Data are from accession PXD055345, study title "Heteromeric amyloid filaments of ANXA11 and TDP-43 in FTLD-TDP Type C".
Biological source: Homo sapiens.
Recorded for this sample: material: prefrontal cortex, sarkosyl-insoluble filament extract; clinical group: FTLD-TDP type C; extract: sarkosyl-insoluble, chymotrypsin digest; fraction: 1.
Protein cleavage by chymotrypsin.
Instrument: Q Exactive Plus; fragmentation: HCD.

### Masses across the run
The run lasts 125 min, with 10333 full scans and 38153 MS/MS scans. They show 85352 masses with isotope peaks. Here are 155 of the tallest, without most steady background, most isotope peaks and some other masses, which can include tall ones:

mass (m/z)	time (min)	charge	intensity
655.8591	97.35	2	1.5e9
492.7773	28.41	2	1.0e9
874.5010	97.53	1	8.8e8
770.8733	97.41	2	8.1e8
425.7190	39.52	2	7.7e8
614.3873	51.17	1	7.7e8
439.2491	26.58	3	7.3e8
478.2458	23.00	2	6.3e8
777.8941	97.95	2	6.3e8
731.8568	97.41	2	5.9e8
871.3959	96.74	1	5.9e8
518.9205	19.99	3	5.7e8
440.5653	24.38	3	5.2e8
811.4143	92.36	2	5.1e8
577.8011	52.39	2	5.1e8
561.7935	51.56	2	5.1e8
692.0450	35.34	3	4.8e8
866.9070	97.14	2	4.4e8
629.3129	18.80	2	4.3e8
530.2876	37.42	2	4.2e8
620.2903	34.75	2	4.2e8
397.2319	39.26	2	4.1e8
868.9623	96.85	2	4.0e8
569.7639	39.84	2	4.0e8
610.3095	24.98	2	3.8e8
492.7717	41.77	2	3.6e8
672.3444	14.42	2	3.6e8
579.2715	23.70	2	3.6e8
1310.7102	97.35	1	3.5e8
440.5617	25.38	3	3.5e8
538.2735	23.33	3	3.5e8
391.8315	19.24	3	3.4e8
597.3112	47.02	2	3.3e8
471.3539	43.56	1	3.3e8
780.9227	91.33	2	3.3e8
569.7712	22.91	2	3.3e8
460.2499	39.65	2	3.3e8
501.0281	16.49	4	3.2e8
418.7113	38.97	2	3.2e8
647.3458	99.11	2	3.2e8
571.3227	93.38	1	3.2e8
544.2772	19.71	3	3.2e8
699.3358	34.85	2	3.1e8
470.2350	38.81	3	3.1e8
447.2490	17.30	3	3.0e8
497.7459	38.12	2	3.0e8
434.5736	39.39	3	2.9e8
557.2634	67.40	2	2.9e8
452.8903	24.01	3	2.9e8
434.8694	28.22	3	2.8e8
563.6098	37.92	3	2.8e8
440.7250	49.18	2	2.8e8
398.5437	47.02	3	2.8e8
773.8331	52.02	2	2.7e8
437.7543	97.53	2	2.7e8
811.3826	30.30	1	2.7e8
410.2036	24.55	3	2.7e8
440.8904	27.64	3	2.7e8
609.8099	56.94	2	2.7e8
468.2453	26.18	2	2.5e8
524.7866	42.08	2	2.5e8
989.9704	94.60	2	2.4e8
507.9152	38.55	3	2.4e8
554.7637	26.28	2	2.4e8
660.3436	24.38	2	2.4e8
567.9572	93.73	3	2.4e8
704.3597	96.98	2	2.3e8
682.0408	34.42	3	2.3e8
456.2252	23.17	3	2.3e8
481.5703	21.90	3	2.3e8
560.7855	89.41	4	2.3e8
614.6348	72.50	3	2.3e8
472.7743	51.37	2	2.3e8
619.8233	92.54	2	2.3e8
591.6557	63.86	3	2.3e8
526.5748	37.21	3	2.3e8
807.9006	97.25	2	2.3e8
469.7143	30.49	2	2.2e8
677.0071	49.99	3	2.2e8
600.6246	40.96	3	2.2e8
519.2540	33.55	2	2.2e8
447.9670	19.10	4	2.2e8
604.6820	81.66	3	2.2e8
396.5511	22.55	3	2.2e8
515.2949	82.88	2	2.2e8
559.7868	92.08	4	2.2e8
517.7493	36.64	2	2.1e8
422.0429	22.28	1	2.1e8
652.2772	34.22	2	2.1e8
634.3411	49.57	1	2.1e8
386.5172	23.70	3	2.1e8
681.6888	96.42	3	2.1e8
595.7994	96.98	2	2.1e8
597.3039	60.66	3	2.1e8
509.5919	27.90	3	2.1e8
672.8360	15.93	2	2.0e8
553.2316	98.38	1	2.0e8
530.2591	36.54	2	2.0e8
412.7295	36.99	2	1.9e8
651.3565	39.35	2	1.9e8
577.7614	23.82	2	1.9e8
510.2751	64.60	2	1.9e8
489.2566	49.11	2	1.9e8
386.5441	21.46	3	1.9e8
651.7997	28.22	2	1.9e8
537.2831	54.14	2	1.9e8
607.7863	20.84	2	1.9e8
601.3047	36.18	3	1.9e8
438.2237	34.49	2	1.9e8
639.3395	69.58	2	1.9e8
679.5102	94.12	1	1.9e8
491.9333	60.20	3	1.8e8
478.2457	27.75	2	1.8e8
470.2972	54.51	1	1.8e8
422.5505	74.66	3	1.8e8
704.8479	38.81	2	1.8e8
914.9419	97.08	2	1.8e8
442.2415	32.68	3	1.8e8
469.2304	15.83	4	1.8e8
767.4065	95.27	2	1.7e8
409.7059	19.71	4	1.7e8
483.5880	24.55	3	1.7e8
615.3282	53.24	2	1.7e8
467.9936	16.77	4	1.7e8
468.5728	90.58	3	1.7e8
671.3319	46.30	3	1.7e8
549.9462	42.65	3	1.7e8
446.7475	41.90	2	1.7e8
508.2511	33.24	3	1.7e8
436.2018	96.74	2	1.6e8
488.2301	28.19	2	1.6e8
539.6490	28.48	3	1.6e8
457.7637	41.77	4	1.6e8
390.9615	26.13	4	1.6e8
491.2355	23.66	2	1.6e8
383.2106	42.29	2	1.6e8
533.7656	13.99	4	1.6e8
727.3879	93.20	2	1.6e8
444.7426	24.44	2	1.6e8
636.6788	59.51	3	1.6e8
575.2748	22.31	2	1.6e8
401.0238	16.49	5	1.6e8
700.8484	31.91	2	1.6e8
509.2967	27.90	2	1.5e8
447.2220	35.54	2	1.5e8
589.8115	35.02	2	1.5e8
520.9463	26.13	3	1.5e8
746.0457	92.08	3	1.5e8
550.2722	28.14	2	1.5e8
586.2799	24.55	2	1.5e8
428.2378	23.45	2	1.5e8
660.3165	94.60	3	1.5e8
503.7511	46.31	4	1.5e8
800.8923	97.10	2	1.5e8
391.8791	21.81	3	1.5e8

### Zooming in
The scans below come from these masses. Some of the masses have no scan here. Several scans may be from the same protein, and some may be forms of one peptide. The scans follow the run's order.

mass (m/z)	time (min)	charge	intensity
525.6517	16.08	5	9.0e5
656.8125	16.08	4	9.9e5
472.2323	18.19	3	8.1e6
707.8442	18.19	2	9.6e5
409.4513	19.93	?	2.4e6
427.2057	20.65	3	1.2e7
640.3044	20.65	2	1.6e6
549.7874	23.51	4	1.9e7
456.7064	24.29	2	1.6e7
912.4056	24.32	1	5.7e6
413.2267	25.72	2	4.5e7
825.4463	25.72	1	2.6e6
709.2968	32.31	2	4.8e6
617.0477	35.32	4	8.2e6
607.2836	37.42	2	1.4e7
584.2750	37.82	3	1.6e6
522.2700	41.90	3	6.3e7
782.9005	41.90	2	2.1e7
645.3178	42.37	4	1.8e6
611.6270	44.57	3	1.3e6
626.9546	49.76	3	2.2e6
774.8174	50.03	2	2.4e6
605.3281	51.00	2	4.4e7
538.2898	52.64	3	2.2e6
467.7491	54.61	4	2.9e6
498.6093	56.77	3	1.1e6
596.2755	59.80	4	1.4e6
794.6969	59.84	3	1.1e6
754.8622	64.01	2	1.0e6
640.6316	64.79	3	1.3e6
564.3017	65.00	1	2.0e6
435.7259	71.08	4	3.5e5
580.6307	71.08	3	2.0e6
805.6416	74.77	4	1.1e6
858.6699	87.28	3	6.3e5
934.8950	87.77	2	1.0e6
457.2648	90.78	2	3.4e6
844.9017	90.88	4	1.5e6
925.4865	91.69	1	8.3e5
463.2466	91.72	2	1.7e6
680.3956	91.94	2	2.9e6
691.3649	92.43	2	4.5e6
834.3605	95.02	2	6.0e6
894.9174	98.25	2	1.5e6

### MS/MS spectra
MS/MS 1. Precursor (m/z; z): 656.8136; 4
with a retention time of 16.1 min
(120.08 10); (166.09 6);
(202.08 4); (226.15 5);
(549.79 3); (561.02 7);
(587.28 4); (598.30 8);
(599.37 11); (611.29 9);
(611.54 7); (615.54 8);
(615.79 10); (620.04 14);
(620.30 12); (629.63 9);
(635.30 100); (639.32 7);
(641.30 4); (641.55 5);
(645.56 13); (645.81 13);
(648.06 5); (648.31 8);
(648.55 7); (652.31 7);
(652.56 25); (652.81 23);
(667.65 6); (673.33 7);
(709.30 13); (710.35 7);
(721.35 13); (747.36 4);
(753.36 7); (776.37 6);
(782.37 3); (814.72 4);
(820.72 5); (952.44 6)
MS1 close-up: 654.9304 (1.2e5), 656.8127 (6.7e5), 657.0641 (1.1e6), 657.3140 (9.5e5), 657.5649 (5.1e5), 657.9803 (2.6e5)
Suggested sequence: GHNREDSTRNRNIHTDPKESNF (fairly high, 90%)
From: G-protein coupled receptor-associated protein LMBRD2 (LMBRD2, Q68DH5)
Marked peaks:
mz,ion
166.09,y1
721.35,y6
639.32,y16³⁺
709.30,b6
952.44,b16²⁺
635.30,b16³⁺
667.65,b17³⁺
710.35,b18³⁺
753.36,b19³⁺
782.37,b20³⁺
652.31,precursor-H2O⁴⁺
652.56,precursor-NH3⁴⁺
202.08,internal SN
226.15,internal PK
120.08,imm. F
652.81,precursor-NH3⁴⁺+i

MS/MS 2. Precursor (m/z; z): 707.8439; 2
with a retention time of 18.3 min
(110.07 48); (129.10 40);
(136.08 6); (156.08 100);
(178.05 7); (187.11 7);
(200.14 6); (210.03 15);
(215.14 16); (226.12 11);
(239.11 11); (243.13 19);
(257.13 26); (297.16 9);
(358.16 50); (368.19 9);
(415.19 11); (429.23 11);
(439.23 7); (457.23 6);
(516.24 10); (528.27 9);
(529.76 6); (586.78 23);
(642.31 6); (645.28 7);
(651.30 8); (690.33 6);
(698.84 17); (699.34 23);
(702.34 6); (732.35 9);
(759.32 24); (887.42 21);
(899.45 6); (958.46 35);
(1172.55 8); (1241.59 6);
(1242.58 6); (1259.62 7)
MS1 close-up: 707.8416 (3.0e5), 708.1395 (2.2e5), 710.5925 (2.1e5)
Suggested sequence: LEDVAKNETSATH (high, 99%)
From: G-protein coupled receptor-associated protein LMBRD2 (LMBRD2, Q68DH5)
Marked peaks:
mz,ion
156.08,y1
257.13,y2
415.19,y4
516.24,y5
645.28,y6
759.32,y7
887.42,y8
958.46,y9
1172.55,y11
586.78,y11²⁺
651.30,y12²⁺
243.13,b2
358.16,b3
457.23,b4
528.27,b5
899.45,b8
1259.62,b12
239.11,y2-H2O
642.31,y12-H2O²⁺
1241.59,b12-H2O
1242.58,b12-NH3
215.14,a2
429.23,a4
698.84,precursor-H2O²⁺
699.34,precursor-NH3²⁺
200.14,internal AK
110.07,imm. H

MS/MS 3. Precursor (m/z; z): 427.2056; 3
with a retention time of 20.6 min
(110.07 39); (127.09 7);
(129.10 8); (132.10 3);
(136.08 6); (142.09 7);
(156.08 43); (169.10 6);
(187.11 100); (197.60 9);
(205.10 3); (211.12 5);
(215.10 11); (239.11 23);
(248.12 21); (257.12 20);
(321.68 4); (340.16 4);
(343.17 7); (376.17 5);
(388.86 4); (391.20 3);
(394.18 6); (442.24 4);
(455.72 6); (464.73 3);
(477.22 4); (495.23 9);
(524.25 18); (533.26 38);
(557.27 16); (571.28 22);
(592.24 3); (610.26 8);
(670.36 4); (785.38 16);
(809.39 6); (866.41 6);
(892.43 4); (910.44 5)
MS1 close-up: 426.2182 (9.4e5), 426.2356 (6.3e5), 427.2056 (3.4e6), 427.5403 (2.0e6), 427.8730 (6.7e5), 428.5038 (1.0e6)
Suggested sequence: DVARDIDTHTH (high, 99%)
From: ATP-dependent RNA helicase DDX42 (DDX42, Q86XP3)
Marked peaks:
mz,ion
156.08,y1
257.12,y2
394.18,y3
197.60,y3²⁺
495.23,y4
248.12,y4²⁺
610.26,y5
533.26,y9²⁺
388.86,y10³⁺
215.10,b2
442.24,b4
557.27,b5
670.36,b6
785.38,b7
239.11,y2-H2O
376.17,y3-H2O
477.22,y4-H2O
592.24,y5-H2O
524.25,y9-H2O²⁺
187.11,a2
340.16,internal THT
343.17,internal ARD
110.07,imm. H

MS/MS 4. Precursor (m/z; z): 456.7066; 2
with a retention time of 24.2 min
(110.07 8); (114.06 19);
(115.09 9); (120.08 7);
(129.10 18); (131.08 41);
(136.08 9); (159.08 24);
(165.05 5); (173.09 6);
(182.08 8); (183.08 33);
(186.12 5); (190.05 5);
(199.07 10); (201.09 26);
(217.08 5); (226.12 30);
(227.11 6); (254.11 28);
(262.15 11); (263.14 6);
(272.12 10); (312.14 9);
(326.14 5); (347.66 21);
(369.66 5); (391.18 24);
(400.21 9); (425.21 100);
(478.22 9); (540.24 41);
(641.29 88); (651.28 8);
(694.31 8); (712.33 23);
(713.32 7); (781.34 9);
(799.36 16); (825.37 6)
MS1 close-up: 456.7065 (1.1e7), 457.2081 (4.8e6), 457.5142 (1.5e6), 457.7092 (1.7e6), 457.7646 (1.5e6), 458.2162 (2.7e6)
Suggested sequence: (+42.01)-ASATDSRY (high, 99%)
From: Ras-related protein Rab-3A (RAB3A, P20336)
Marked peaks:
mz,ion
182.08,y1
425.21,y3
540.24,y4
641.29,y5
712.33,y6
799.36,y7
114.06,b1
201.09,b2
272.12,b3
312.14,y5-H2O²⁺
694.31,y6-H2O
347.66,y6-H2O²⁺
781.34,y7-H2O
391.18,y7-H2O²⁺
183.08,b2-H2O
254.11,b3-H2O
713.32,b7-H2O
173.09,a2
131.08,internal SA-CO
159.08,internal SA
199.07,internal TD-H2O
217.08,internal TD
136.08,imm. Y

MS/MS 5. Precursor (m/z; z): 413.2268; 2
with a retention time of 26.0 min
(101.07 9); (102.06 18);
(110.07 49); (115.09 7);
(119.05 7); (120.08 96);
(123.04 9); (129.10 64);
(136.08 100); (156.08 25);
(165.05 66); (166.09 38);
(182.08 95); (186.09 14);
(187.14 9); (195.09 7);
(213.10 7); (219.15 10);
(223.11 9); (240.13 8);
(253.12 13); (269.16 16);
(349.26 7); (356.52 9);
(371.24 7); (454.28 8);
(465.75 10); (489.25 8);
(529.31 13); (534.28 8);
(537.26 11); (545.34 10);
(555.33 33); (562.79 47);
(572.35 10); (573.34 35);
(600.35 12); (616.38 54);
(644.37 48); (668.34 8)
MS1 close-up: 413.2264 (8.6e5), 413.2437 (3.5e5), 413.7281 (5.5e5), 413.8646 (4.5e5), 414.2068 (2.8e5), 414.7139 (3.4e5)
Suggested sequence: RTITTAY (fairly high, 85%)
From: Ras-related protein Rab-3A (RAB3A, P20336) (or a close relative)
Marked peaks:
mz,ion
182.08,y1
253.12,y2
371.24,b3
573.34,b5
644.37,b6
454.28,b4-H2O
555.33,b5-H2O
545.34,a5
616.38,a6
136.08,imm. Y

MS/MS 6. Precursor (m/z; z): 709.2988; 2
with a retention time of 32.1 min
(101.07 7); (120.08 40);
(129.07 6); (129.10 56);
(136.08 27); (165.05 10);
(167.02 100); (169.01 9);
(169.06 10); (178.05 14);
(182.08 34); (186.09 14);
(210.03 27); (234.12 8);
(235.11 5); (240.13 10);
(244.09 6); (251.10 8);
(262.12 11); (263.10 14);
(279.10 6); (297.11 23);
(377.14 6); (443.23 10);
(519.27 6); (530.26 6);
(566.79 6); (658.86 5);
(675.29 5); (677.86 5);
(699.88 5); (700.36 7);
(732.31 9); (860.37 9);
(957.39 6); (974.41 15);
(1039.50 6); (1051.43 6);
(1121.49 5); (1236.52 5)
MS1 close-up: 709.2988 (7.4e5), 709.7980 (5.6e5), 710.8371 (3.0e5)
Suggested sequence: GQKESSDQNFDY (high, 99%)
From: Ras-related protein Rab-3A (RAB3A, P20336)
Marked peaks:
mz,ion
182.08,y1
297.11,y2
186.09,b2
443.23,b4
732.31,b7
860.37,b8
974.41,b9
1121.49,b10
1236.52,b11
279.10,y2-H2O
169.06,b2-NH3
957.39,b9-NH3
377.14,internal NFD
101.07,imm. Q
120.08,imm. F
136.08,imm. Y

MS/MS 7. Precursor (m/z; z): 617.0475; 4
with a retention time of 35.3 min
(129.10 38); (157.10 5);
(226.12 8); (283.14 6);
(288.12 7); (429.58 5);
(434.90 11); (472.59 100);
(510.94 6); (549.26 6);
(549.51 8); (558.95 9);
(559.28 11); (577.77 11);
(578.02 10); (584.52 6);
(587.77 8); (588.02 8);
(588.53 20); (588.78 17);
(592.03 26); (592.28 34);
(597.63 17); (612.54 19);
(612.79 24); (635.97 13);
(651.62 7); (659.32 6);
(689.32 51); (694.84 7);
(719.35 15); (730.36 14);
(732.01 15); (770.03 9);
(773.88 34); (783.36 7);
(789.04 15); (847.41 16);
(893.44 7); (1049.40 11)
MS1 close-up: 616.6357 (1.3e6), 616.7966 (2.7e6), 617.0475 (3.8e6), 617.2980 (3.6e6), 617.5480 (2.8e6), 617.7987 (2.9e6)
Suggested sequence: VGNKC(+57.02)DMEDERVVSSERGRQL selected as M+1 (fairly high, 90%)
From: Ras-related protein Rab-3A (RAB3A, P20336)
Marked peaks:
mz,ion
429.58,y11³⁺
472.59,y12³⁺
510.94,y13³⁺
597.63,y15³⁺
635.97,y16³⁺
689.32,y17³⁺
732.01,y18³⁺
549.26,y18⁴⁺
770.03,y19³⁺
577.77,y19⁴⁺
789.04,y20³⁺
592.03,y20⁴⁺
157.10,b2
1049.40,b9
129.10,a2
612.54,precursor-NH3⁴⁺
549.51,y18⁴⁺+i
578.02,y19⁴⁺+i
592.28,y20⁴⁺+i
612.79,precursor-NH3⁴⁺+i

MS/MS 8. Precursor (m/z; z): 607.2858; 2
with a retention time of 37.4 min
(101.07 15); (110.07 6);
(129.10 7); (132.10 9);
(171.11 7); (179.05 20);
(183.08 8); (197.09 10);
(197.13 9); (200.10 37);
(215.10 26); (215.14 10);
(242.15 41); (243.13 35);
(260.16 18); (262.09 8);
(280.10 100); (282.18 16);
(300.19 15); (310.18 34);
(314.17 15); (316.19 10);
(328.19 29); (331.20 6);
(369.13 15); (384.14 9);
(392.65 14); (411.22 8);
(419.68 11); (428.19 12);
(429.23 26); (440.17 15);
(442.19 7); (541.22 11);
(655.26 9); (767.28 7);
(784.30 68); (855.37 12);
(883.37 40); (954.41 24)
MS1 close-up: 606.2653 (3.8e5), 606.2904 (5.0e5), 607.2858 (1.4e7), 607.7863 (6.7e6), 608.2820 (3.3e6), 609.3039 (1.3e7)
Suggested sequence: AC(+57.02)HATNEVAQL (high, 99%)
From: Mitochondrial pyruvate carrier 1 (MPC1, Q9Y5U8)
Marked peaks:
mz,ion
132.10,y1
260.16,y2
331.20,y3
369.13,b3
440.17,b4
541.22,b5
655.26,b6
784.30,b7
392.65,b7²⁺
883.37,b8
442.19,b8²⁺
954.41,b9
242.15,y2-H2O
243.13,y2-NH3
314.17,y3-NH3
767.28,b7-NH3
384.14,b7-NH3²⁺
101.07,imm. Q
110.07,imm. H

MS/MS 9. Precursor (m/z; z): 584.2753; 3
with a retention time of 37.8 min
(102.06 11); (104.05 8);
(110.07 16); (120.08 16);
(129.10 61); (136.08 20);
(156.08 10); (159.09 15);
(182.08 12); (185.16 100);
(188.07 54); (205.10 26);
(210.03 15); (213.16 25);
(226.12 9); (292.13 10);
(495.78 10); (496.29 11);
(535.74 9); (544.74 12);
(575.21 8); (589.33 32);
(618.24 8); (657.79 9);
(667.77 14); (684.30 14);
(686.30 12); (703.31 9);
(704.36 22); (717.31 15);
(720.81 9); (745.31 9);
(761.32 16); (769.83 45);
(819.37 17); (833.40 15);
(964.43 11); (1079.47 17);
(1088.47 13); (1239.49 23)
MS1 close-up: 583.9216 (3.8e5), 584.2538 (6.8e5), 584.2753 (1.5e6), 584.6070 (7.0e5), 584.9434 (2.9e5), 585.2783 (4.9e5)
Suggested sequence: LVGNKC(+57.02)DMEDERVVS (high, 99%)
From: Ras-related protein Rab-3A (RAB3A, P20336)
Marked peaks:
mz,ion
589.33,y5
704.36,y6
833.40,y7
964.43,y8
1079.47,y9
1239.49,y10
684.30,y11²⁺
769.83,y13²⁺
819.37,y14²⁺
213.16,b2
761.32,y13-NH3²⁺
185.16,a2
102.06,imm. E
104.05,imm. M

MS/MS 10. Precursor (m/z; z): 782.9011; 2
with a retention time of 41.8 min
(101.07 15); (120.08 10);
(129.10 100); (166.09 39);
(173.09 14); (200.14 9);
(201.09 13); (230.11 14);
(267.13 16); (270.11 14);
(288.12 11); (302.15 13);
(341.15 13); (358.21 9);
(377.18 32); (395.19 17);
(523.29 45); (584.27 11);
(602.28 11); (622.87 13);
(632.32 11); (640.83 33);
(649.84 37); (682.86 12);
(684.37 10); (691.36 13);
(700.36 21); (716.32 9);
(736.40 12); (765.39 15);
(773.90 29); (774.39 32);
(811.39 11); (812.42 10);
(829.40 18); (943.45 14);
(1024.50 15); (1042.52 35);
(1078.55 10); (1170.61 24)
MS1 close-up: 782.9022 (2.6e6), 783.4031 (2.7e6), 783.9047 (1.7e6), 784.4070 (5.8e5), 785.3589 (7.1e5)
Suggested sequence: EASAKDNINVKQTF (high, 99%)
From: Ras-related protein Rab-3A (RAB3A, P20336)
Marked peaks:
mz,ion
166.09,y1
267.13,y2
395.19,y3
523.29,y4
736.40,y6
1078.55,y9
682.86,y12²⁺
201.09,b2
288.12,b3
602.28,b6
716.32,b7
829.40,b8
943.45,b9
1042.52,b10
1170.61,b11
649.84,b12²⁺
700.36,b13²⁺
377.18,y3-H2O
270.11,b3-H2O
341.15,b4-H2O
584.27,b6-H2O
811.39,b8-H2O
1024.50,b10-H2O
640.83,b12-H2O²⁺
691.36,b13-H2O²⁺
173.09,a2
773.90,precursor-H2O²⁺
774.39,precursor-NH3²⁺
200.14,internal AK
230.11,internal QT
358.21,internal KQT
101.07,imm. Q
120.08,imm. F

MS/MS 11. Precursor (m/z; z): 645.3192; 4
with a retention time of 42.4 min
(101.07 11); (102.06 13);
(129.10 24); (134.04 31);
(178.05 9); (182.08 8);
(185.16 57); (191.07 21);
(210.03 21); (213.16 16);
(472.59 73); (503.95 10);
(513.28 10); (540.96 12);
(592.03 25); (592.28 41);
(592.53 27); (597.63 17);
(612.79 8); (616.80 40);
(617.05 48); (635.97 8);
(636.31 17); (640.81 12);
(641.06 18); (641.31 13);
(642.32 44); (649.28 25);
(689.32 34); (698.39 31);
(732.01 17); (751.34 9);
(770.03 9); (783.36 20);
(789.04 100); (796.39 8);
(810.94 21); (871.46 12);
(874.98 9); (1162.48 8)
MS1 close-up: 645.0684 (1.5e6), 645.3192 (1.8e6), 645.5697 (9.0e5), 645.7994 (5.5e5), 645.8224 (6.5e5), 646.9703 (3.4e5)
Suggested sequence: LVGNKC(+57.02)DMEDERVVSSERGRQL selected as M+1 (fairly high, 90%)
From: Ras-related protein Rab-3A (RAB3A, P20336)
Marked peaks:
mz,ion
472.59,y12³⁺
597.63,y15³⁺
635.97,y16³⁺
689.32,y17³⁺
732.01,y18³⁺
770.03,y19³⁺
789.04,y20³⁺
592.03,y20⁴⁺
616.80,y21⁴⁺
213.16,b2
1162.48,b10
185.16,a2
640.81,precursor-NH3⁴⁺
101.07,imm. Q
102.06,imm. E
592.28,y20⁴⁺+i
592.53,y20⁴⁺+2i
617.05,y21⁴⁺+i
636.31,y16³⁺+i
641.06,precursor-NH3⁴⁺+i
641.31,precursor-NH3⁴⁺+2i

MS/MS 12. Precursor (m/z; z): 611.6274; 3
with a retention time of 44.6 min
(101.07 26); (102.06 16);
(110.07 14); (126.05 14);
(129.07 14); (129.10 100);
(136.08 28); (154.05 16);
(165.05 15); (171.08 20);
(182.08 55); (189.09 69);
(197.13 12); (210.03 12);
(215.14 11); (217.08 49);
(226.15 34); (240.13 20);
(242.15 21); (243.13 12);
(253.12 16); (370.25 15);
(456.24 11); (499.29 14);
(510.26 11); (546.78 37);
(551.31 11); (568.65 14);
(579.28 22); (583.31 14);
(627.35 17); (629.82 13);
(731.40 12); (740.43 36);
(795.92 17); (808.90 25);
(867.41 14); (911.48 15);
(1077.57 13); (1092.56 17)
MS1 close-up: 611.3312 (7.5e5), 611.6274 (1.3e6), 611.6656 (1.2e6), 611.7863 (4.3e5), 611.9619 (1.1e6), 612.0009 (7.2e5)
Suggested sequence: SEGDSVGESVHGKPSVVY (low, 60%)
From: Protein RER1 (RER1, O15258), if the peptide is right
Marked peaks:
mz,ion
182.08,y1
629.82,y12²⁺
808.90,y16²⁺
217.08,b2
731.40,y7-H2O
189.09,a2
102.06,imm. E
110.07,imm. H
136.08,imm. Y

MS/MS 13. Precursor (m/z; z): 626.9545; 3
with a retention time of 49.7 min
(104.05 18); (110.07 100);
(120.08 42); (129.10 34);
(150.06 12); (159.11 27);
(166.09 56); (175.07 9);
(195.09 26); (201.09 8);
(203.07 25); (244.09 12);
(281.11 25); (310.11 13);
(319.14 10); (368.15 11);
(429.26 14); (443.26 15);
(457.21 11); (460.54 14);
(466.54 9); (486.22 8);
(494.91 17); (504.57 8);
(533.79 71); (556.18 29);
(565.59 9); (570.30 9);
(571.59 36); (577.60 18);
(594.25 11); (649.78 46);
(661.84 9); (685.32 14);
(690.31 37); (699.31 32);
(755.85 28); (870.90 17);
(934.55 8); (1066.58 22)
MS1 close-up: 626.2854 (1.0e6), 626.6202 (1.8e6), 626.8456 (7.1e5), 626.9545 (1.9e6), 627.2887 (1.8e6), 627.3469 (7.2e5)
Suggested sequence: HGDMDQSERNKVISDF selected as M+1 (high, 99%)
From: ATP-dependent RNA helicase DDX42 (DDX42, Q86XP3)
Marked peaks:
mz,ion
166.09,y1
281.11,y2
368.15,y3
661.84,y11²⁺
870.90,y15²⁺
195.09,b2
310.11,b3
556.18,b5
649.78,b11²⁺
699.31,b12²⁺
755.85,b13²⁺
690.31,b12-H2O²⁺
175.07,internal SD-CO
203.07,internal SD
244.09,internal DQ
104.05,imm. M
110.07,imm. H
120.08,imm. F

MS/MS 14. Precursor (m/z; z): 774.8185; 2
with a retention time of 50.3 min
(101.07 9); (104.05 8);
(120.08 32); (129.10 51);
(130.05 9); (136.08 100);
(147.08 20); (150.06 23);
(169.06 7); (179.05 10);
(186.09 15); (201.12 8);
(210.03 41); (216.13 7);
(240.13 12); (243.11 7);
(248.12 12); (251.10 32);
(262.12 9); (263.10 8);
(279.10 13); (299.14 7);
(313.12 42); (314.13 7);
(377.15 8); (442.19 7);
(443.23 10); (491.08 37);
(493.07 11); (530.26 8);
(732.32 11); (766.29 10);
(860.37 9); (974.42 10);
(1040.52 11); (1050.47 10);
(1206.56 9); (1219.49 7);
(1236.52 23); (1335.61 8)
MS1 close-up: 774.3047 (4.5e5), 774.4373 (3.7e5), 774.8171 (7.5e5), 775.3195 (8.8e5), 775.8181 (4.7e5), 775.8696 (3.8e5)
Against scan 6, the neutral mass is about 131.04 Da heavier. Shared peaks include scan 6's b2, b4, b7, b8, b9 and b11. Shifted by that mass: scan 6's y1 to 313.12 (y2 here).
Suggested sequence: GQKESSDQNFDYM (high, 99%)
From: Ras-related protein Rab-3A (RAB3A, P20336)
Marked peaks:
mz,ion
150.06,y1
313.12,y2
186.09,b2
443.23,b4
530.26,b5
732.32,b7
860.37,b8
974.42,b9
1236.52,b11
169.06,b2-NH3
1219.49,b11-NH3
766.29,precursor-NH3²⁺
243.11,internal QN
251.10,internal DY-CO
262.12,internal NF
263.10,internal FD
279.10,internal DY
377.15,internal NFD
101.07,imm. Q
104.05,imm. M
120.08,imm. F
136.08,imm. Y

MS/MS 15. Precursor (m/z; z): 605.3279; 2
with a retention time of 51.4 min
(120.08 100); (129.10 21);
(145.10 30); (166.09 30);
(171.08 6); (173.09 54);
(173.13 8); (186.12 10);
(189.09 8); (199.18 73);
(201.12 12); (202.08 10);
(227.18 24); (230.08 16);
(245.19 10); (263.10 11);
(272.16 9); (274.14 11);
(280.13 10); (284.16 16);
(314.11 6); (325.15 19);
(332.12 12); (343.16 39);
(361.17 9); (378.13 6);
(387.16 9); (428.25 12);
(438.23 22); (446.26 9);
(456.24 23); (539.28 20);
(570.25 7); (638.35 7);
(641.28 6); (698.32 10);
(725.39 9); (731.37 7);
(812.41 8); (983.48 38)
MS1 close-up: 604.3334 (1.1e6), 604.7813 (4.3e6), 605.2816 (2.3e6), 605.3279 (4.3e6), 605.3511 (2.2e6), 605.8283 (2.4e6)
Suggested sequence: IIGNSSVGKTSF (medium, 70%); else LIGNSSVGKTSF (very low, 30%)
From: Ras-related protein Rab-3A (RAB3A, P20336) (or a close relative)
Marked peaks under the best match:
mz,ion
166.09,y1
539.28,y5
638.35,y6
725.39,y7
812.41,y8
983.48,y10
227.18,b2
199.18,a2
171.08,internal TS-H2O
186.12,internal GK
189.09,internal TS
202.08,internal NS
274.14,internal SSV
120.08,imm. F

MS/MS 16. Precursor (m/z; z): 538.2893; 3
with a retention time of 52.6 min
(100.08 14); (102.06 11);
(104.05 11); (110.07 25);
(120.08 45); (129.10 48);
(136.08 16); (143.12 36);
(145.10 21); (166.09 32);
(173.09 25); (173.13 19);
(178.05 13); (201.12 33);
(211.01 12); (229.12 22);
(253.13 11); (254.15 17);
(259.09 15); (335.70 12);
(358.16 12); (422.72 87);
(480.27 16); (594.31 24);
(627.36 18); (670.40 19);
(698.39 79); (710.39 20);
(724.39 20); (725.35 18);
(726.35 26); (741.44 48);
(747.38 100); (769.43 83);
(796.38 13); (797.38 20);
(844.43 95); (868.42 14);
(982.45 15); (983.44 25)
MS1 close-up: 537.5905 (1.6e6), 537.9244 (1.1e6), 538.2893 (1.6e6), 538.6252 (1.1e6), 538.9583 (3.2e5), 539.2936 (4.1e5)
Suggested sequence: NLRVSGAAPPRPGSSF (fairly high, 90%)
From: ATP-dependent RNA helicase DDX42 (DDX42, Q86XP3)
Marked peaks:
mz,ion
166.09,y1
747.38,y7
844.43,y8
422.72,y8²⁺
627.36,b6
698.39,b7
769.43,b8
724.39,b15²⁺
670.40,a7
741.44,a8
120.08,imm. F

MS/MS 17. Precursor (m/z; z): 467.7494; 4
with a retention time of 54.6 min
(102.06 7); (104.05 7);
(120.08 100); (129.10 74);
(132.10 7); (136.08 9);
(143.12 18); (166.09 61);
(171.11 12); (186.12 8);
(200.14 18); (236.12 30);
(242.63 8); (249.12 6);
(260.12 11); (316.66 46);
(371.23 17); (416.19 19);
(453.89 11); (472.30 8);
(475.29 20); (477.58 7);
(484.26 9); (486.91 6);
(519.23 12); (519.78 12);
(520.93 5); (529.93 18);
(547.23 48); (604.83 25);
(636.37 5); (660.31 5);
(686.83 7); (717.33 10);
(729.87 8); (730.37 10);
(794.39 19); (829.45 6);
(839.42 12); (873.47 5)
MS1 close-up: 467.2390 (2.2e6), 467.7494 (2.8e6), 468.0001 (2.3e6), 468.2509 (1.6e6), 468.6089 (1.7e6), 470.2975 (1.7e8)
Suggested sequence: SGRDMIGIAKTGSGKTAAF (fairly high, 90%)
From: ATP-dependent RNA helicase DDX42 (DDX42, Q86XP3)
Marked peaks:
mz,ion
166.09,y1
839.42,y9
484.26,y10²⁺
519.78,y11²⁺
604.83,y13²⁺
416.19,b4
547.23,b5
660.31,b6
717.33,b7
519.23,a5
143.12,internal IG-CO
171.11,internal IG
186.12,internal GK
200.14,internal AK
104.05,imm. M
120.08,imm. F

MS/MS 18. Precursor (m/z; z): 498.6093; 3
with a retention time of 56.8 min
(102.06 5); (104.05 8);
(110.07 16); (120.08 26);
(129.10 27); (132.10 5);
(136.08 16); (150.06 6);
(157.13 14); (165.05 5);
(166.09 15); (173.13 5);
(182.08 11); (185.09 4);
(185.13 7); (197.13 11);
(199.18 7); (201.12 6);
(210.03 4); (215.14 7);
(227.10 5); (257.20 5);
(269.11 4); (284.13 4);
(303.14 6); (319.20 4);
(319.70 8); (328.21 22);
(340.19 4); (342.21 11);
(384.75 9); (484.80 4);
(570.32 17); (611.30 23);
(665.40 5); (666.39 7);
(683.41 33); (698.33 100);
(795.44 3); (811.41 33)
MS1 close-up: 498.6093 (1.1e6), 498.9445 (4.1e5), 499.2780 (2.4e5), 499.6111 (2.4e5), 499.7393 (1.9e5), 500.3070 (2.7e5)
Suggested sequence: KKSPEIISGRMTF (high, 99%)
From: Mitochondrial pyruvate carrier 1 (MPC1, Q9Y5U8)
Marked peaks:
mz,ion
166.09,y1
611.30,y5
698.33,y6
811.41,y7
257.20,b2
129.10,b2²⁺
570.32,b5
683.41,b6
342.21,b6²⁺
665.40,b6-H2O
173.13,internal IS-CO
185.09,internal SP
201.12,internal IS
227.10,internal PE
340.19,internal PEI
102.06,imm. E
104.05,imm. M
120.08,imm. F

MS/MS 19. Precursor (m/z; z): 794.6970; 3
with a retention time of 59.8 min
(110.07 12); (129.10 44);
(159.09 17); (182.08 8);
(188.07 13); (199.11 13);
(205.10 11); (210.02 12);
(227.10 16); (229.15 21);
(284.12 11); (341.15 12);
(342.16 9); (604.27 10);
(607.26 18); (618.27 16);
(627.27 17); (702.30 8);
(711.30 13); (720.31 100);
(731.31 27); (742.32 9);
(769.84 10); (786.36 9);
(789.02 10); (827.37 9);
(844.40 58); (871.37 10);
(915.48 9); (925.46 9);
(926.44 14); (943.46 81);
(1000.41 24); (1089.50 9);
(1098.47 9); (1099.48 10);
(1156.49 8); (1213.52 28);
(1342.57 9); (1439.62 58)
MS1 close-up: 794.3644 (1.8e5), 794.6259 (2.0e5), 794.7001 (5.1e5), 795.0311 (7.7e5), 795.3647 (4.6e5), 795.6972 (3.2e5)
Suggested sequence: KC(+57.02)QQEGLVPEGGVEEERDHW (high, 99%)
From: F-box only protein 2 (FBXO2, Q9UK22)
Marked peaks:
mz,ion
205.10,y1
342.16,y2
742.32,y5
871.37,y6
1000.41,y7
1099.48,y8
1156.49,y9
1213.52,y10
607.26,y10²⁺
1342.57,y11
1439.62,y12
720.31,y12²⁺
769.84,y13²⁺
731.31,b6
844.40,b7
943.46,b8
1089.50,b19²⁺
711.30,y12-H2O²⁺
827.37,b7-NH3
925.46,b8-H2O
926.44,b8-NH3
915.48,a8
789.02,precursor-NH3³⁺
199.11,internal PE-CO
227.10,internal PE
284.12,internal PEG
341.15,internal PEGG
110.07,imm. H
159.09,imm. W

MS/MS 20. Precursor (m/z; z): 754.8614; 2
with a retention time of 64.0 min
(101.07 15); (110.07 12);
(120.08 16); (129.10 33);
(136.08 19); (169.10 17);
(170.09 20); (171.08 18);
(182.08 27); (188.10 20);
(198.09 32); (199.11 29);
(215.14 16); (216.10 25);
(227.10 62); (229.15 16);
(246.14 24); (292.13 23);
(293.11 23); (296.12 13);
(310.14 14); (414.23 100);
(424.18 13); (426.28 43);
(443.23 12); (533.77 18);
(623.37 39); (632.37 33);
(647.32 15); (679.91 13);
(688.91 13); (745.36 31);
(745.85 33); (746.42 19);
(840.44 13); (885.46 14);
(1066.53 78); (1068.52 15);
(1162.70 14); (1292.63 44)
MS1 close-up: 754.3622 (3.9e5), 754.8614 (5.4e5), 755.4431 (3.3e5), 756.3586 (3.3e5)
Suggested sequence: QSPEPENRFIQY selected as M+1 (fairly high, 90%)
From: G-protein coupled receptor-associated protein LMBRD2 (LMBRD2, Q68DH5)
Marked peaks:
mz,ion
182.08,y1
310.14,y2
840.44,y6
1066.53,y8
533.77,y8²⁺
1292.63,y10
216.10,b2
292.13,y2-H2O
293.11,y2-NH3
198.09,b2-H2O
296.12,b3-NH3
424.18,b4-H2O
101.07,a1
188.10,a2
745.36,precursor-H2O²⁺
745.85,precursor-NH3²⁺
199.11,internal PE-CO
227.10,internal PE
120.08,imm. F
136.08,imm. Y

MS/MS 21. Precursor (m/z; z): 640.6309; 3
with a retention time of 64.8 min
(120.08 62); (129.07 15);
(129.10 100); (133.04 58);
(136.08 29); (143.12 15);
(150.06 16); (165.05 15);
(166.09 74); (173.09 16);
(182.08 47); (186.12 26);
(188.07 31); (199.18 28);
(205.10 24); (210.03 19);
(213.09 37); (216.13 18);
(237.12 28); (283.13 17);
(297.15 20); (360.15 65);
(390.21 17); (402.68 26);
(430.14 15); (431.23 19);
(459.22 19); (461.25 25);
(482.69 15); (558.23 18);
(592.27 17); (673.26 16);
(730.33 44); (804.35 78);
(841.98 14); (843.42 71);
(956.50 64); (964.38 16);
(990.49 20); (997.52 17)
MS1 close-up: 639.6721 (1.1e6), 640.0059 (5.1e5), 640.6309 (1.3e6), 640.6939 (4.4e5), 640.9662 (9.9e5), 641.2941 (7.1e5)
Suggested sequence: LTERDDILC(+57.02)PDC(+57.02)GKDI (fairly high, 90%)
From: Four and a half LIM domains protein 2 (FHL2, Q14192)
Marked peaks:
mz,ion
592.27,y5
804.35,y7
402.68,y7²⁺
964.38,y8
482.69,y8²⁺
730.33,b6
843.42,b7
956.50,b8
430.14,internal PDC(+57.02)G
558.23,internal PDC(+57.02)GK
673.26,internal PDC(+57.02)GKD
133.04,imm. C(cam)

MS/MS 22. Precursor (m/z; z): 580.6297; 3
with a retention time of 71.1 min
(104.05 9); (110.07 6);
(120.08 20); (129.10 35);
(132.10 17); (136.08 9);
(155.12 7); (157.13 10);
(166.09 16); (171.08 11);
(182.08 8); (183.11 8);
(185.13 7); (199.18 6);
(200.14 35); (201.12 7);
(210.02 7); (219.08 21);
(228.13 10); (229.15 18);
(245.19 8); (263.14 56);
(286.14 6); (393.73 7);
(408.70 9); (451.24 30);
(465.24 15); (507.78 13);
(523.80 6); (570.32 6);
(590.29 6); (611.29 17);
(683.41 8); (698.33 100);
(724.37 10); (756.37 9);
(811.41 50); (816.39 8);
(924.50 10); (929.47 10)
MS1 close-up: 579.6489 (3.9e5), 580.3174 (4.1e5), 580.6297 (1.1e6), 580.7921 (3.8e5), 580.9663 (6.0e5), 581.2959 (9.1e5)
Compared with scan 18, this peptide measures about 246.06 Da heavier. Shared peaks include scan 18's y1, y5, y6 and y7. Shifted by that mass, divided by the ion's charge: scan 18's b5 to 816.39 (b7 here), b6 to 929.47 (b8 here), b6²⁺ to 465.24 (b8²⁺ here).
Suggested sequence: DMKKSPEIISGRMTF (fairly high, 90%)
From: Mitochondrial pyruvate carrier 1 (MPC1, Q9Y5U8)
Marked peaks:
mz,ion
166.09,y1
611.29,y5
698.33,y6
811.41,y7
924.50,y8
590.29,b5
816.39,b7
408.70,b7²⁺
929.47,b8
465.24,b8²⁺
219.08,a2
183.11,internal IS-H2O
201.12,internal IS
104.05,imm. M
120.08,imm. F

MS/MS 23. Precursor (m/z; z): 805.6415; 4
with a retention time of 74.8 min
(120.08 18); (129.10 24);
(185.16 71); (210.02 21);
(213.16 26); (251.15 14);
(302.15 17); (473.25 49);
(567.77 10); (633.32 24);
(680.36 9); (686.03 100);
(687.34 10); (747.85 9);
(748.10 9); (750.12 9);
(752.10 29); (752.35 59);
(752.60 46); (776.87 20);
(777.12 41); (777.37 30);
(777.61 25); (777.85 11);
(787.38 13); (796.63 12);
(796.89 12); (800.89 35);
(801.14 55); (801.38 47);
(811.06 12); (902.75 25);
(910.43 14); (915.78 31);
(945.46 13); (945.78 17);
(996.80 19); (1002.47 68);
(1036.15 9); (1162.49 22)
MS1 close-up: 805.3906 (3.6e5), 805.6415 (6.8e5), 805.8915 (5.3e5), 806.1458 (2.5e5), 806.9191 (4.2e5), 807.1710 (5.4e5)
Suggested sequence: LVGNKC(+57.02)DMEDERVVSSERGRQLADHLGF selected as M+2 (fairly high, 85%)
From: Ras-related protein Rab-3A (RAB3A, P20336)
Marked peaks:
mz,ion
473.25,y4
686.03,y18³⁺
811.06,y21³⁺
902.75,y23³⁺
945.46,y24³⁺
1002.47,y26³⁺
752.10,y26⁴⁺
776.87,y27⁴⁺
213.16,b2
787.38,b7
1162.49,b10
910.43,b16²⁺
915.78,b24³⁺
185.16,a2
800.89,precursor-NH3⁴⁺
251.15,internal HL
120.08,imm. F
752.35,y26⁴⁺+i
752.60,y26⁴⁺+2i
777.12,y27⁴⁺+i
777.37,y27⁴⁺+2i
777.61,y27⁴⁺+3i
801.14,precursor-NH3⁴⁺+i
801.38,precursor-NH3⁴⁺+2i

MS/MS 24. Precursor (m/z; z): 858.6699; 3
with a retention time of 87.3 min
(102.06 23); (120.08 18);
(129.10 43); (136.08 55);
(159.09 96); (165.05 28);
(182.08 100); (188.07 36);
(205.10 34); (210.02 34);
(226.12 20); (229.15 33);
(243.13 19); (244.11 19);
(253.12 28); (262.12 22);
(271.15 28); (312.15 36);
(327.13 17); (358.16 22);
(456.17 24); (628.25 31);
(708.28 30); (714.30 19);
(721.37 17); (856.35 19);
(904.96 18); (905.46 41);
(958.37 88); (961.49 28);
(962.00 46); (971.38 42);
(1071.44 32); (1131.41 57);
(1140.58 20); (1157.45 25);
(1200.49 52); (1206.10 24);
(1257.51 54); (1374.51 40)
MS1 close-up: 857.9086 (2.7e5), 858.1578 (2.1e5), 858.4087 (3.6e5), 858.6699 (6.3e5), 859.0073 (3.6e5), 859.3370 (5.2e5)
Suggested sequence: RNPC(+57.02)GEEDLEGWC(+57.02)DVEHGGDGW (high, 99%)
From: F-box only protein 2 (FBXO2, Q9UK22)
Marked peaks:
mz,ion
205.10,y1
262.12,y2
628.25,y6
856.35,y8
971.38,y9
1131.41,y10
1374.51,y12
271.15,b2
714.30,b6
958.37,b8
1071.44,b9
1200.49,b10
1257.51,b11
243.13,internal LE
358.16,internal EDL
102.06,imm. E
159.09,imm. W

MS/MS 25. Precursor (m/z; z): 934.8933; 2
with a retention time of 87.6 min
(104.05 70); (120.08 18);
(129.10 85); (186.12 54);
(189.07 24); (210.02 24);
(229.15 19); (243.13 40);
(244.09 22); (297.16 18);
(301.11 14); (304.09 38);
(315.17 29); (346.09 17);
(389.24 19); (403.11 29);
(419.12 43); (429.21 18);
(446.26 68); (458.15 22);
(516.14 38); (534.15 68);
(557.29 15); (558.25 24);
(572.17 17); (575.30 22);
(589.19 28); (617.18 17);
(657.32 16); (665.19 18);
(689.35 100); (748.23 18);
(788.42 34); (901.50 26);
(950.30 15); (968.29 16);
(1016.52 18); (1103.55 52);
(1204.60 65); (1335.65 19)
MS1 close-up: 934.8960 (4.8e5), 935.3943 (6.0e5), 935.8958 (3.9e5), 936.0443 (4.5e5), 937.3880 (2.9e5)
Suggested sequence: MGDDDMTSDLVNEGKEL (high, 99%)
From: G-protein coupled receptor-associated protein LMBRD2 (LMBRD2, Q68DH5)
Marked peaks:
mz,ion
389.24,y3
446.26,y4
575.30,y5
689.35,y6
788.42,y7
901.50,y8
1016.52,y9
1103.55,y10
1204.60,y11
1335.65,y12
189.07,b2
304.09,b3
419.12,b4
534.15,b5
665.19,b6
968.29,b9
243.13,y2-H2O
557.29,y5-H2O
516.14,b5-H2O
748.23,b7-H2O
186.12,internal GK
244.09,internal NE
297.16,internal EGK-H2O
301.11,internal NEG
315.17,internal EGK
346.09,internal DDD
403.11,internal GDDD
429.21,internal NEGK
104.05,imm. M

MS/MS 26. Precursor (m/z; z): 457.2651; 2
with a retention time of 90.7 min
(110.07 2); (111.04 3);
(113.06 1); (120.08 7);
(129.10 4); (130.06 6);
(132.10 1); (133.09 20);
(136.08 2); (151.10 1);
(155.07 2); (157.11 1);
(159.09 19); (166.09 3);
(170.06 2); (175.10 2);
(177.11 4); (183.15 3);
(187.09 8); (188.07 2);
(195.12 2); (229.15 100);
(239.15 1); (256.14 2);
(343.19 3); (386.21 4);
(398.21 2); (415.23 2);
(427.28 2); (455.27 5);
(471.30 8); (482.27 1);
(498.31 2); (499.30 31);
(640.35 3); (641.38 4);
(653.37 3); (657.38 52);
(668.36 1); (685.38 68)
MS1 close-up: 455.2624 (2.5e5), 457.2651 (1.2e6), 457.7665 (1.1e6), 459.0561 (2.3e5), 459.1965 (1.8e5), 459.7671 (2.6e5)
Suggested sequence: RQTLWPL (high, 98%)
From: Tumor protein p63-regulated gene 1-like protein (TPRG1L, Q5T0D9)
Marked peaks:
mz,ion
132.10,y1
229.15,y2
415.23,y3
386.21,b3
499.30,b4
685.38,b5
343.19,b5²⁺
482.27,b4-NH3
471.30,a4
657.38,a5
159.09,imm. W

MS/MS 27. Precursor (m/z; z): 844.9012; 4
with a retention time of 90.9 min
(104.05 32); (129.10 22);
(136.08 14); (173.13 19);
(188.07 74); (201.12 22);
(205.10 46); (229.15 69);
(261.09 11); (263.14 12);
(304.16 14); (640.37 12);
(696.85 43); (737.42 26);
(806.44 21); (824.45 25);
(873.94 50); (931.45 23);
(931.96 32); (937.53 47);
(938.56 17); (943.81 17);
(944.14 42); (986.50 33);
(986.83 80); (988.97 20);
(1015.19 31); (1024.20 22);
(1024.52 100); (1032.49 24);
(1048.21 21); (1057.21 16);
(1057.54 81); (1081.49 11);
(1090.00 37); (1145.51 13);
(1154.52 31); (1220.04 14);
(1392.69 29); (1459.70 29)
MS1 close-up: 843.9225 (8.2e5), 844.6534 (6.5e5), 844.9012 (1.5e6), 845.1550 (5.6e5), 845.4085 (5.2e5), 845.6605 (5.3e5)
Suggested sequence: LSPKVDPSLMEDSDDGPSLPTKQNEEFRPF selected as M+1 (fairly high, 90%)
From: Protein RER1 (RER1, O15258)
Marked peaks:
mz,ion
263.14,y2
1392.69,y11
696.85,y11²⁺
873.94,y15²⁺
931.45,y16²⁺
988.97,y17²⁺
1032.49,y18²⁺
1090.00,y19²⁺
1154.52,y20²⁺
1220.04,y21²⁺
201.12,b2
640.37,b6
737.42,b7
824.45,b8
937.53,b9
1081.49,y19-NH3²⁺
1145.51,y20-H2O²⁺
806.44,b8-H2O
173.13,a2
104.05,imm. M
931.96,y16²⁺+i

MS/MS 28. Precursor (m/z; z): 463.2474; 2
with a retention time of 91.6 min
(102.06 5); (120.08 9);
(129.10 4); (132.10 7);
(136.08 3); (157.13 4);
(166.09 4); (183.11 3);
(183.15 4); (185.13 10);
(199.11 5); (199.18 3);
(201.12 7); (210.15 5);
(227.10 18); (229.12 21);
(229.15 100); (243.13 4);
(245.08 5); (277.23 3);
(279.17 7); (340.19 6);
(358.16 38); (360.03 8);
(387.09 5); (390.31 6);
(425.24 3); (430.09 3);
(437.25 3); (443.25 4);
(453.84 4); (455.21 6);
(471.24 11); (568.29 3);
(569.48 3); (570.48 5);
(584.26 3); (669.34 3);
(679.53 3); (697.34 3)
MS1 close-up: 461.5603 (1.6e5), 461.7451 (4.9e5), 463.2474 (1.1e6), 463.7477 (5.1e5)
Suggested sequence: LDELPEPL (high, 99%)
From: F-box only protein 2 (FBXO2, Q9UK22)
Marked peaks:
mz,ion
132.10,y1
229.15,y2
229.12,b2
358.16,b3
471.24,b4
568.29,b5
697.34,b6
340.19,y3-H2O
201.12,a2
443.25,a4
669.34,a6
199.11,internal PE-CO
227.10,internal PE
243.13,internal EL
245.08,internal DE
102.06,imm. E

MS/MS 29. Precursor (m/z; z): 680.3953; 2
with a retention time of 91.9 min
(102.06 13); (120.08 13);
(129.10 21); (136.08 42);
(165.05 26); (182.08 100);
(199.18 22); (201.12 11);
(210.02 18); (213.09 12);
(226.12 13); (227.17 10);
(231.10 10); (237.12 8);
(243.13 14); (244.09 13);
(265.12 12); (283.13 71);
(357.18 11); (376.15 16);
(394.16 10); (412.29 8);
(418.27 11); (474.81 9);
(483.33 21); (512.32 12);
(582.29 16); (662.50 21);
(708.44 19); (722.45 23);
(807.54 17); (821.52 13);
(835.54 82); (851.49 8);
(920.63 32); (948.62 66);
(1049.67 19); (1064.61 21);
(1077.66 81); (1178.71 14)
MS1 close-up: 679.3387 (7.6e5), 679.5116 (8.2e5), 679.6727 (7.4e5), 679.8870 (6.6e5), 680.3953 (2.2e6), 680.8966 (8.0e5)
Suggested sequence: ILERPLLIETY (high, 99%)
From: Tumor protein p63-regulated gene 1-like protein (TPRG1L, Q5T0D9)
Marked peaks:
mz,ion
182.08,y1
283.13,y2
227.17,b2
512.32,b4
722.45,b6
835.54,b7
418.27,b7²⁺
948.62,b8
474.81,b8²⁺
1077.66,b9
1178.71,b10
265.12,y2-H2O
394.16,y3-H2O
199.18,a2
807.54,a7
920.63,a8
1049.67,a9
213.09,internal ET-H2O
231.10,internal ET
243.13,internal LE
102.06,imm. E
136.08,imm. Y

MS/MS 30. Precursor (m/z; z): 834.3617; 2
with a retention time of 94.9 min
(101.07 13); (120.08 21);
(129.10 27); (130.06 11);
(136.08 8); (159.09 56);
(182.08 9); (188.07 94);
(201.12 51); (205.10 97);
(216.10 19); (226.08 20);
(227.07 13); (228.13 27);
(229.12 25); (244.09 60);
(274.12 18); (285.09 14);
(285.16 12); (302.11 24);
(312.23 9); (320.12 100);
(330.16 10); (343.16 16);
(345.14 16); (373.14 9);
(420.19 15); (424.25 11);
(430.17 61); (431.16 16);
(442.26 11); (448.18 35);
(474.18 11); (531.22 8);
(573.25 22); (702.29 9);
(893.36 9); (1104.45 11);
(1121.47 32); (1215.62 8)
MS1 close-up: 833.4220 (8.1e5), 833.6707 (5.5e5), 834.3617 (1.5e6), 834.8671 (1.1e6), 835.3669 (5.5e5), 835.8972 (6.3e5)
Suggested sequence: DITNEESFNAVQDW (high, 99%)
From: Ras-related protein Rab-3A (RAB3A, P20336) (or a close relative)
Marked peaks:
mz,ion
205.10,y1
320.12,y2
448.18,y3
229.12,b2
330.16,b3
573.25,b5
702.29,b6
1121.47,b10
302.11,y2-H2O
430.17,y3-H2O
431.16,y3-NH3
1104.45,b10-NH3
201.12,a2
216.10,internal TN
226.08,internal NE-H2O
228.13,internal VQ
244.09,internal NE
285.16,internal NAV
343.16,internal VQD
345.14,internal TNE
373.14,internal NEE
420.19,internal SFNA
474.18,internal TNEE
101.07,imm. Q
120.08,imm. F
159.09,imm. W

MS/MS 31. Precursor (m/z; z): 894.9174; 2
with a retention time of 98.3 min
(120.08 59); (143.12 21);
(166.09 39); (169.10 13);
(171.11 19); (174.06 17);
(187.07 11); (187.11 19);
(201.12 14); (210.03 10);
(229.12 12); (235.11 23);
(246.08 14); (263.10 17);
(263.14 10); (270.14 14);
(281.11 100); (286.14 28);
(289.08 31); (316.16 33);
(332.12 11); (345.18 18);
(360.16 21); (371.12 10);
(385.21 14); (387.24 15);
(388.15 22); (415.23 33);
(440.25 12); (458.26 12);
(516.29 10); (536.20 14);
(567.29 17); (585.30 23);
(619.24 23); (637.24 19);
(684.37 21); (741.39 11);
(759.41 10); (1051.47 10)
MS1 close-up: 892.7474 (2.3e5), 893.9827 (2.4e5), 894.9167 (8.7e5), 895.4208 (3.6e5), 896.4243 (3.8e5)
Suggested sequence: ADDSFTPAFVSTVGIDF (fairly high, 90%)
From: Ras-related protein Rab-3A (RAB3A, P20336) (or a close relative)
Marked peaks:
mz,ion
166.09,y1
281.11,y2
187.07,b2
536.20,b5
637.24,b6
1051.47,b10
263.10,y2-H2O
371.12,b4-H2O
619.24,b6-H2O
270.14,internal TPA
286.14,internal GID
316.16,internal PAF
345.18,internal STVG
385.21,internal VGID
415.23,internal PAFV
120.08,imm. F

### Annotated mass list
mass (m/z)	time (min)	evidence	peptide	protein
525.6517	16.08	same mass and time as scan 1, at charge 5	GHNREDSTRNRNIHTDPKESNF	LMBRD2
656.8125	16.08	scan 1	GHNREDSTRNRNIHTDPKESNF	LMBRD2
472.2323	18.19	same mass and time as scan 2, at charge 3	LEDVAKNETSATH	LMBRD2
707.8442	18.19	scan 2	LEDVAKNETSATH	LMBRD2
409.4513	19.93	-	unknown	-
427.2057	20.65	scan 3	DVARDIDTHTH	DDX42
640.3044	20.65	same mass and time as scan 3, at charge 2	DVARDIDTHTH	DDX42
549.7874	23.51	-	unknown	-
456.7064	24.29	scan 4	(+42.01)-ASATDSRY	RAB3A
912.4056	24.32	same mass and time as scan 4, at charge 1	(+42.01)-ASATDSRY	RAB3A
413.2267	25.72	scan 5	RTITTAY	RAB3A (or a close relative)
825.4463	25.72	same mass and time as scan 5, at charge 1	RTITTAY	RAB3A (or a close relative)
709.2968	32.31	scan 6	GQKESSDQNFDY	RAB3A
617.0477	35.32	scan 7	VGNKC(+57.02)DMEDERVVSSERGRQL selected as M+1	RAB3A
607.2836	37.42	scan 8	AC(+57.02)HATNEVAQL	MPC1
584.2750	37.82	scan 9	LVGNKC(+57.02)DMEDERVVS	RAB3A
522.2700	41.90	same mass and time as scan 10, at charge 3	EASAKDNINVKQTF	RAB3A
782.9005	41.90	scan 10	EASAKDNINVKQTF	RAB3A
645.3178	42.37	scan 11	LVGNKC(+57.02)DMEDERVVSSERGRQL selected as M+1	RAB3A
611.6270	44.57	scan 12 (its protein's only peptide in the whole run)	SEGDSVGESVHGKPSVVY (uncertain)	RER1, if the peptide is right (rests on one peptide)
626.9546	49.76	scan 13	HGDMDQSERNKVISDF selected as M+1	DDX42
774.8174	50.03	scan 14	GQKESSDQNFDYM	RAB3A
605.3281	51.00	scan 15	IIGNSSVGKTSF (I or L uncertain)	RAB3A (or a close relative)
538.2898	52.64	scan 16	NLRVSGAAPPRPGSSF	DDX42
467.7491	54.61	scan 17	SGRDMIGIAKTGSGKTAAF	DDX42
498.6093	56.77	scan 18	KKSPEIISGRMTF	MPC1
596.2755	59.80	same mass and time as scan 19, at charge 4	KC(+57.02)QQEGLVPEGGVEEERDHW	FBXO2
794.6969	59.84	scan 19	KC(+57.02)QQEGLVPEGGVEEERDHW	FBXO2
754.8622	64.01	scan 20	QSPEPENRFIQY selected as M+1	LMBRD2
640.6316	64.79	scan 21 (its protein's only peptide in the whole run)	LTERDDILC(+57.02)PDC(+57.02)GKDI	FHL2 (rests on one peptide)
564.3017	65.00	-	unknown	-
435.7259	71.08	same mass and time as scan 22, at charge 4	DMKKSPEIISGRMTF	MPC1
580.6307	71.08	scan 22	DMKKSPEIISGRMTF	MPC1
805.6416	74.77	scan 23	LVGNKC(+57.02)DMEDERVVSSERGRQLADHLGF selected as M+2	RAB3A
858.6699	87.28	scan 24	RNPC(+57.02)GEEDLEGWC(+57.02)DVEHGGDGW	FBXO2
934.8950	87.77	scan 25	MGDDDMTSDLVNEGKEL	LMBRD2
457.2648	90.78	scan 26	RQTLWPL	TPRG1L
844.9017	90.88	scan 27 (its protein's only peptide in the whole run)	LSPKVDPSLMEDSDDGPSLPTKQNEEFRPF selected as M+1	RER1 (rests on one peptide)
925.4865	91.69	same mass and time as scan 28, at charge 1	LDELPEPL	FBXO2
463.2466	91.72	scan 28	LDELPEPL	FBXO2
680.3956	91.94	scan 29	ILERPLLIETY	TPRG1L
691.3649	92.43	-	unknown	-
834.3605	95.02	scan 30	DITNEESFNAVQDW	RAB3A (or a close relative)
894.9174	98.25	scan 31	ADDSFTPAFVSTVGIDF	RAB3A (or a close relative)

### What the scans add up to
- Scans 1, 2, 20 and 25: 4 peptides of G-protein coupled receptor-associated protein LMBRD2 (LMBRD2, Q68DH5). These scans cover residues 337-349, 356-367, 562-578 and 604-625 of its 695 residues.
- Scans 3, 13, 16 and 17: 4 peptides of ATP-dependent RNA helicase DDX42 (DDX42, Q86XP3). These scans cover residues 240-255, 289-307, 529-544 and 574-584 of its 938 residues.
- Scans 4, 5, 6, 7, 9, 10, 11, 14, 15, 23, 30 and 31: 12 peptides of Ras-related protein Rab-3A (RAB3A, P20336). These scans cover residues 2-22, 27-38, 43-59, 85-91, 103-116, 132-159 and 163-176 of its 220 residues. 4 of the peptides could also come from a close relative.
- Scans 8, 18 and 22: 3 peptides of Mitochondrial pyruvate carrier 1 (MPC1, Q9Y5U8). These scans cover residues 43-57 and 82-92 of its 109 residues.
- Scans 19, 24 and 28: 3 peptides of F-box only protein 2 (FBXO2, Q9UK22). These scans cover residues 47-54, 91-110 and 125-146 of its 296 residues.
- Scans 26 and 29: 2 peptides of Tumor protein p63-regulated gene 1-like protein (TPRG1L, Q5T0D9). These scans cover residues 43-49 and 238-248 of its 272 residues.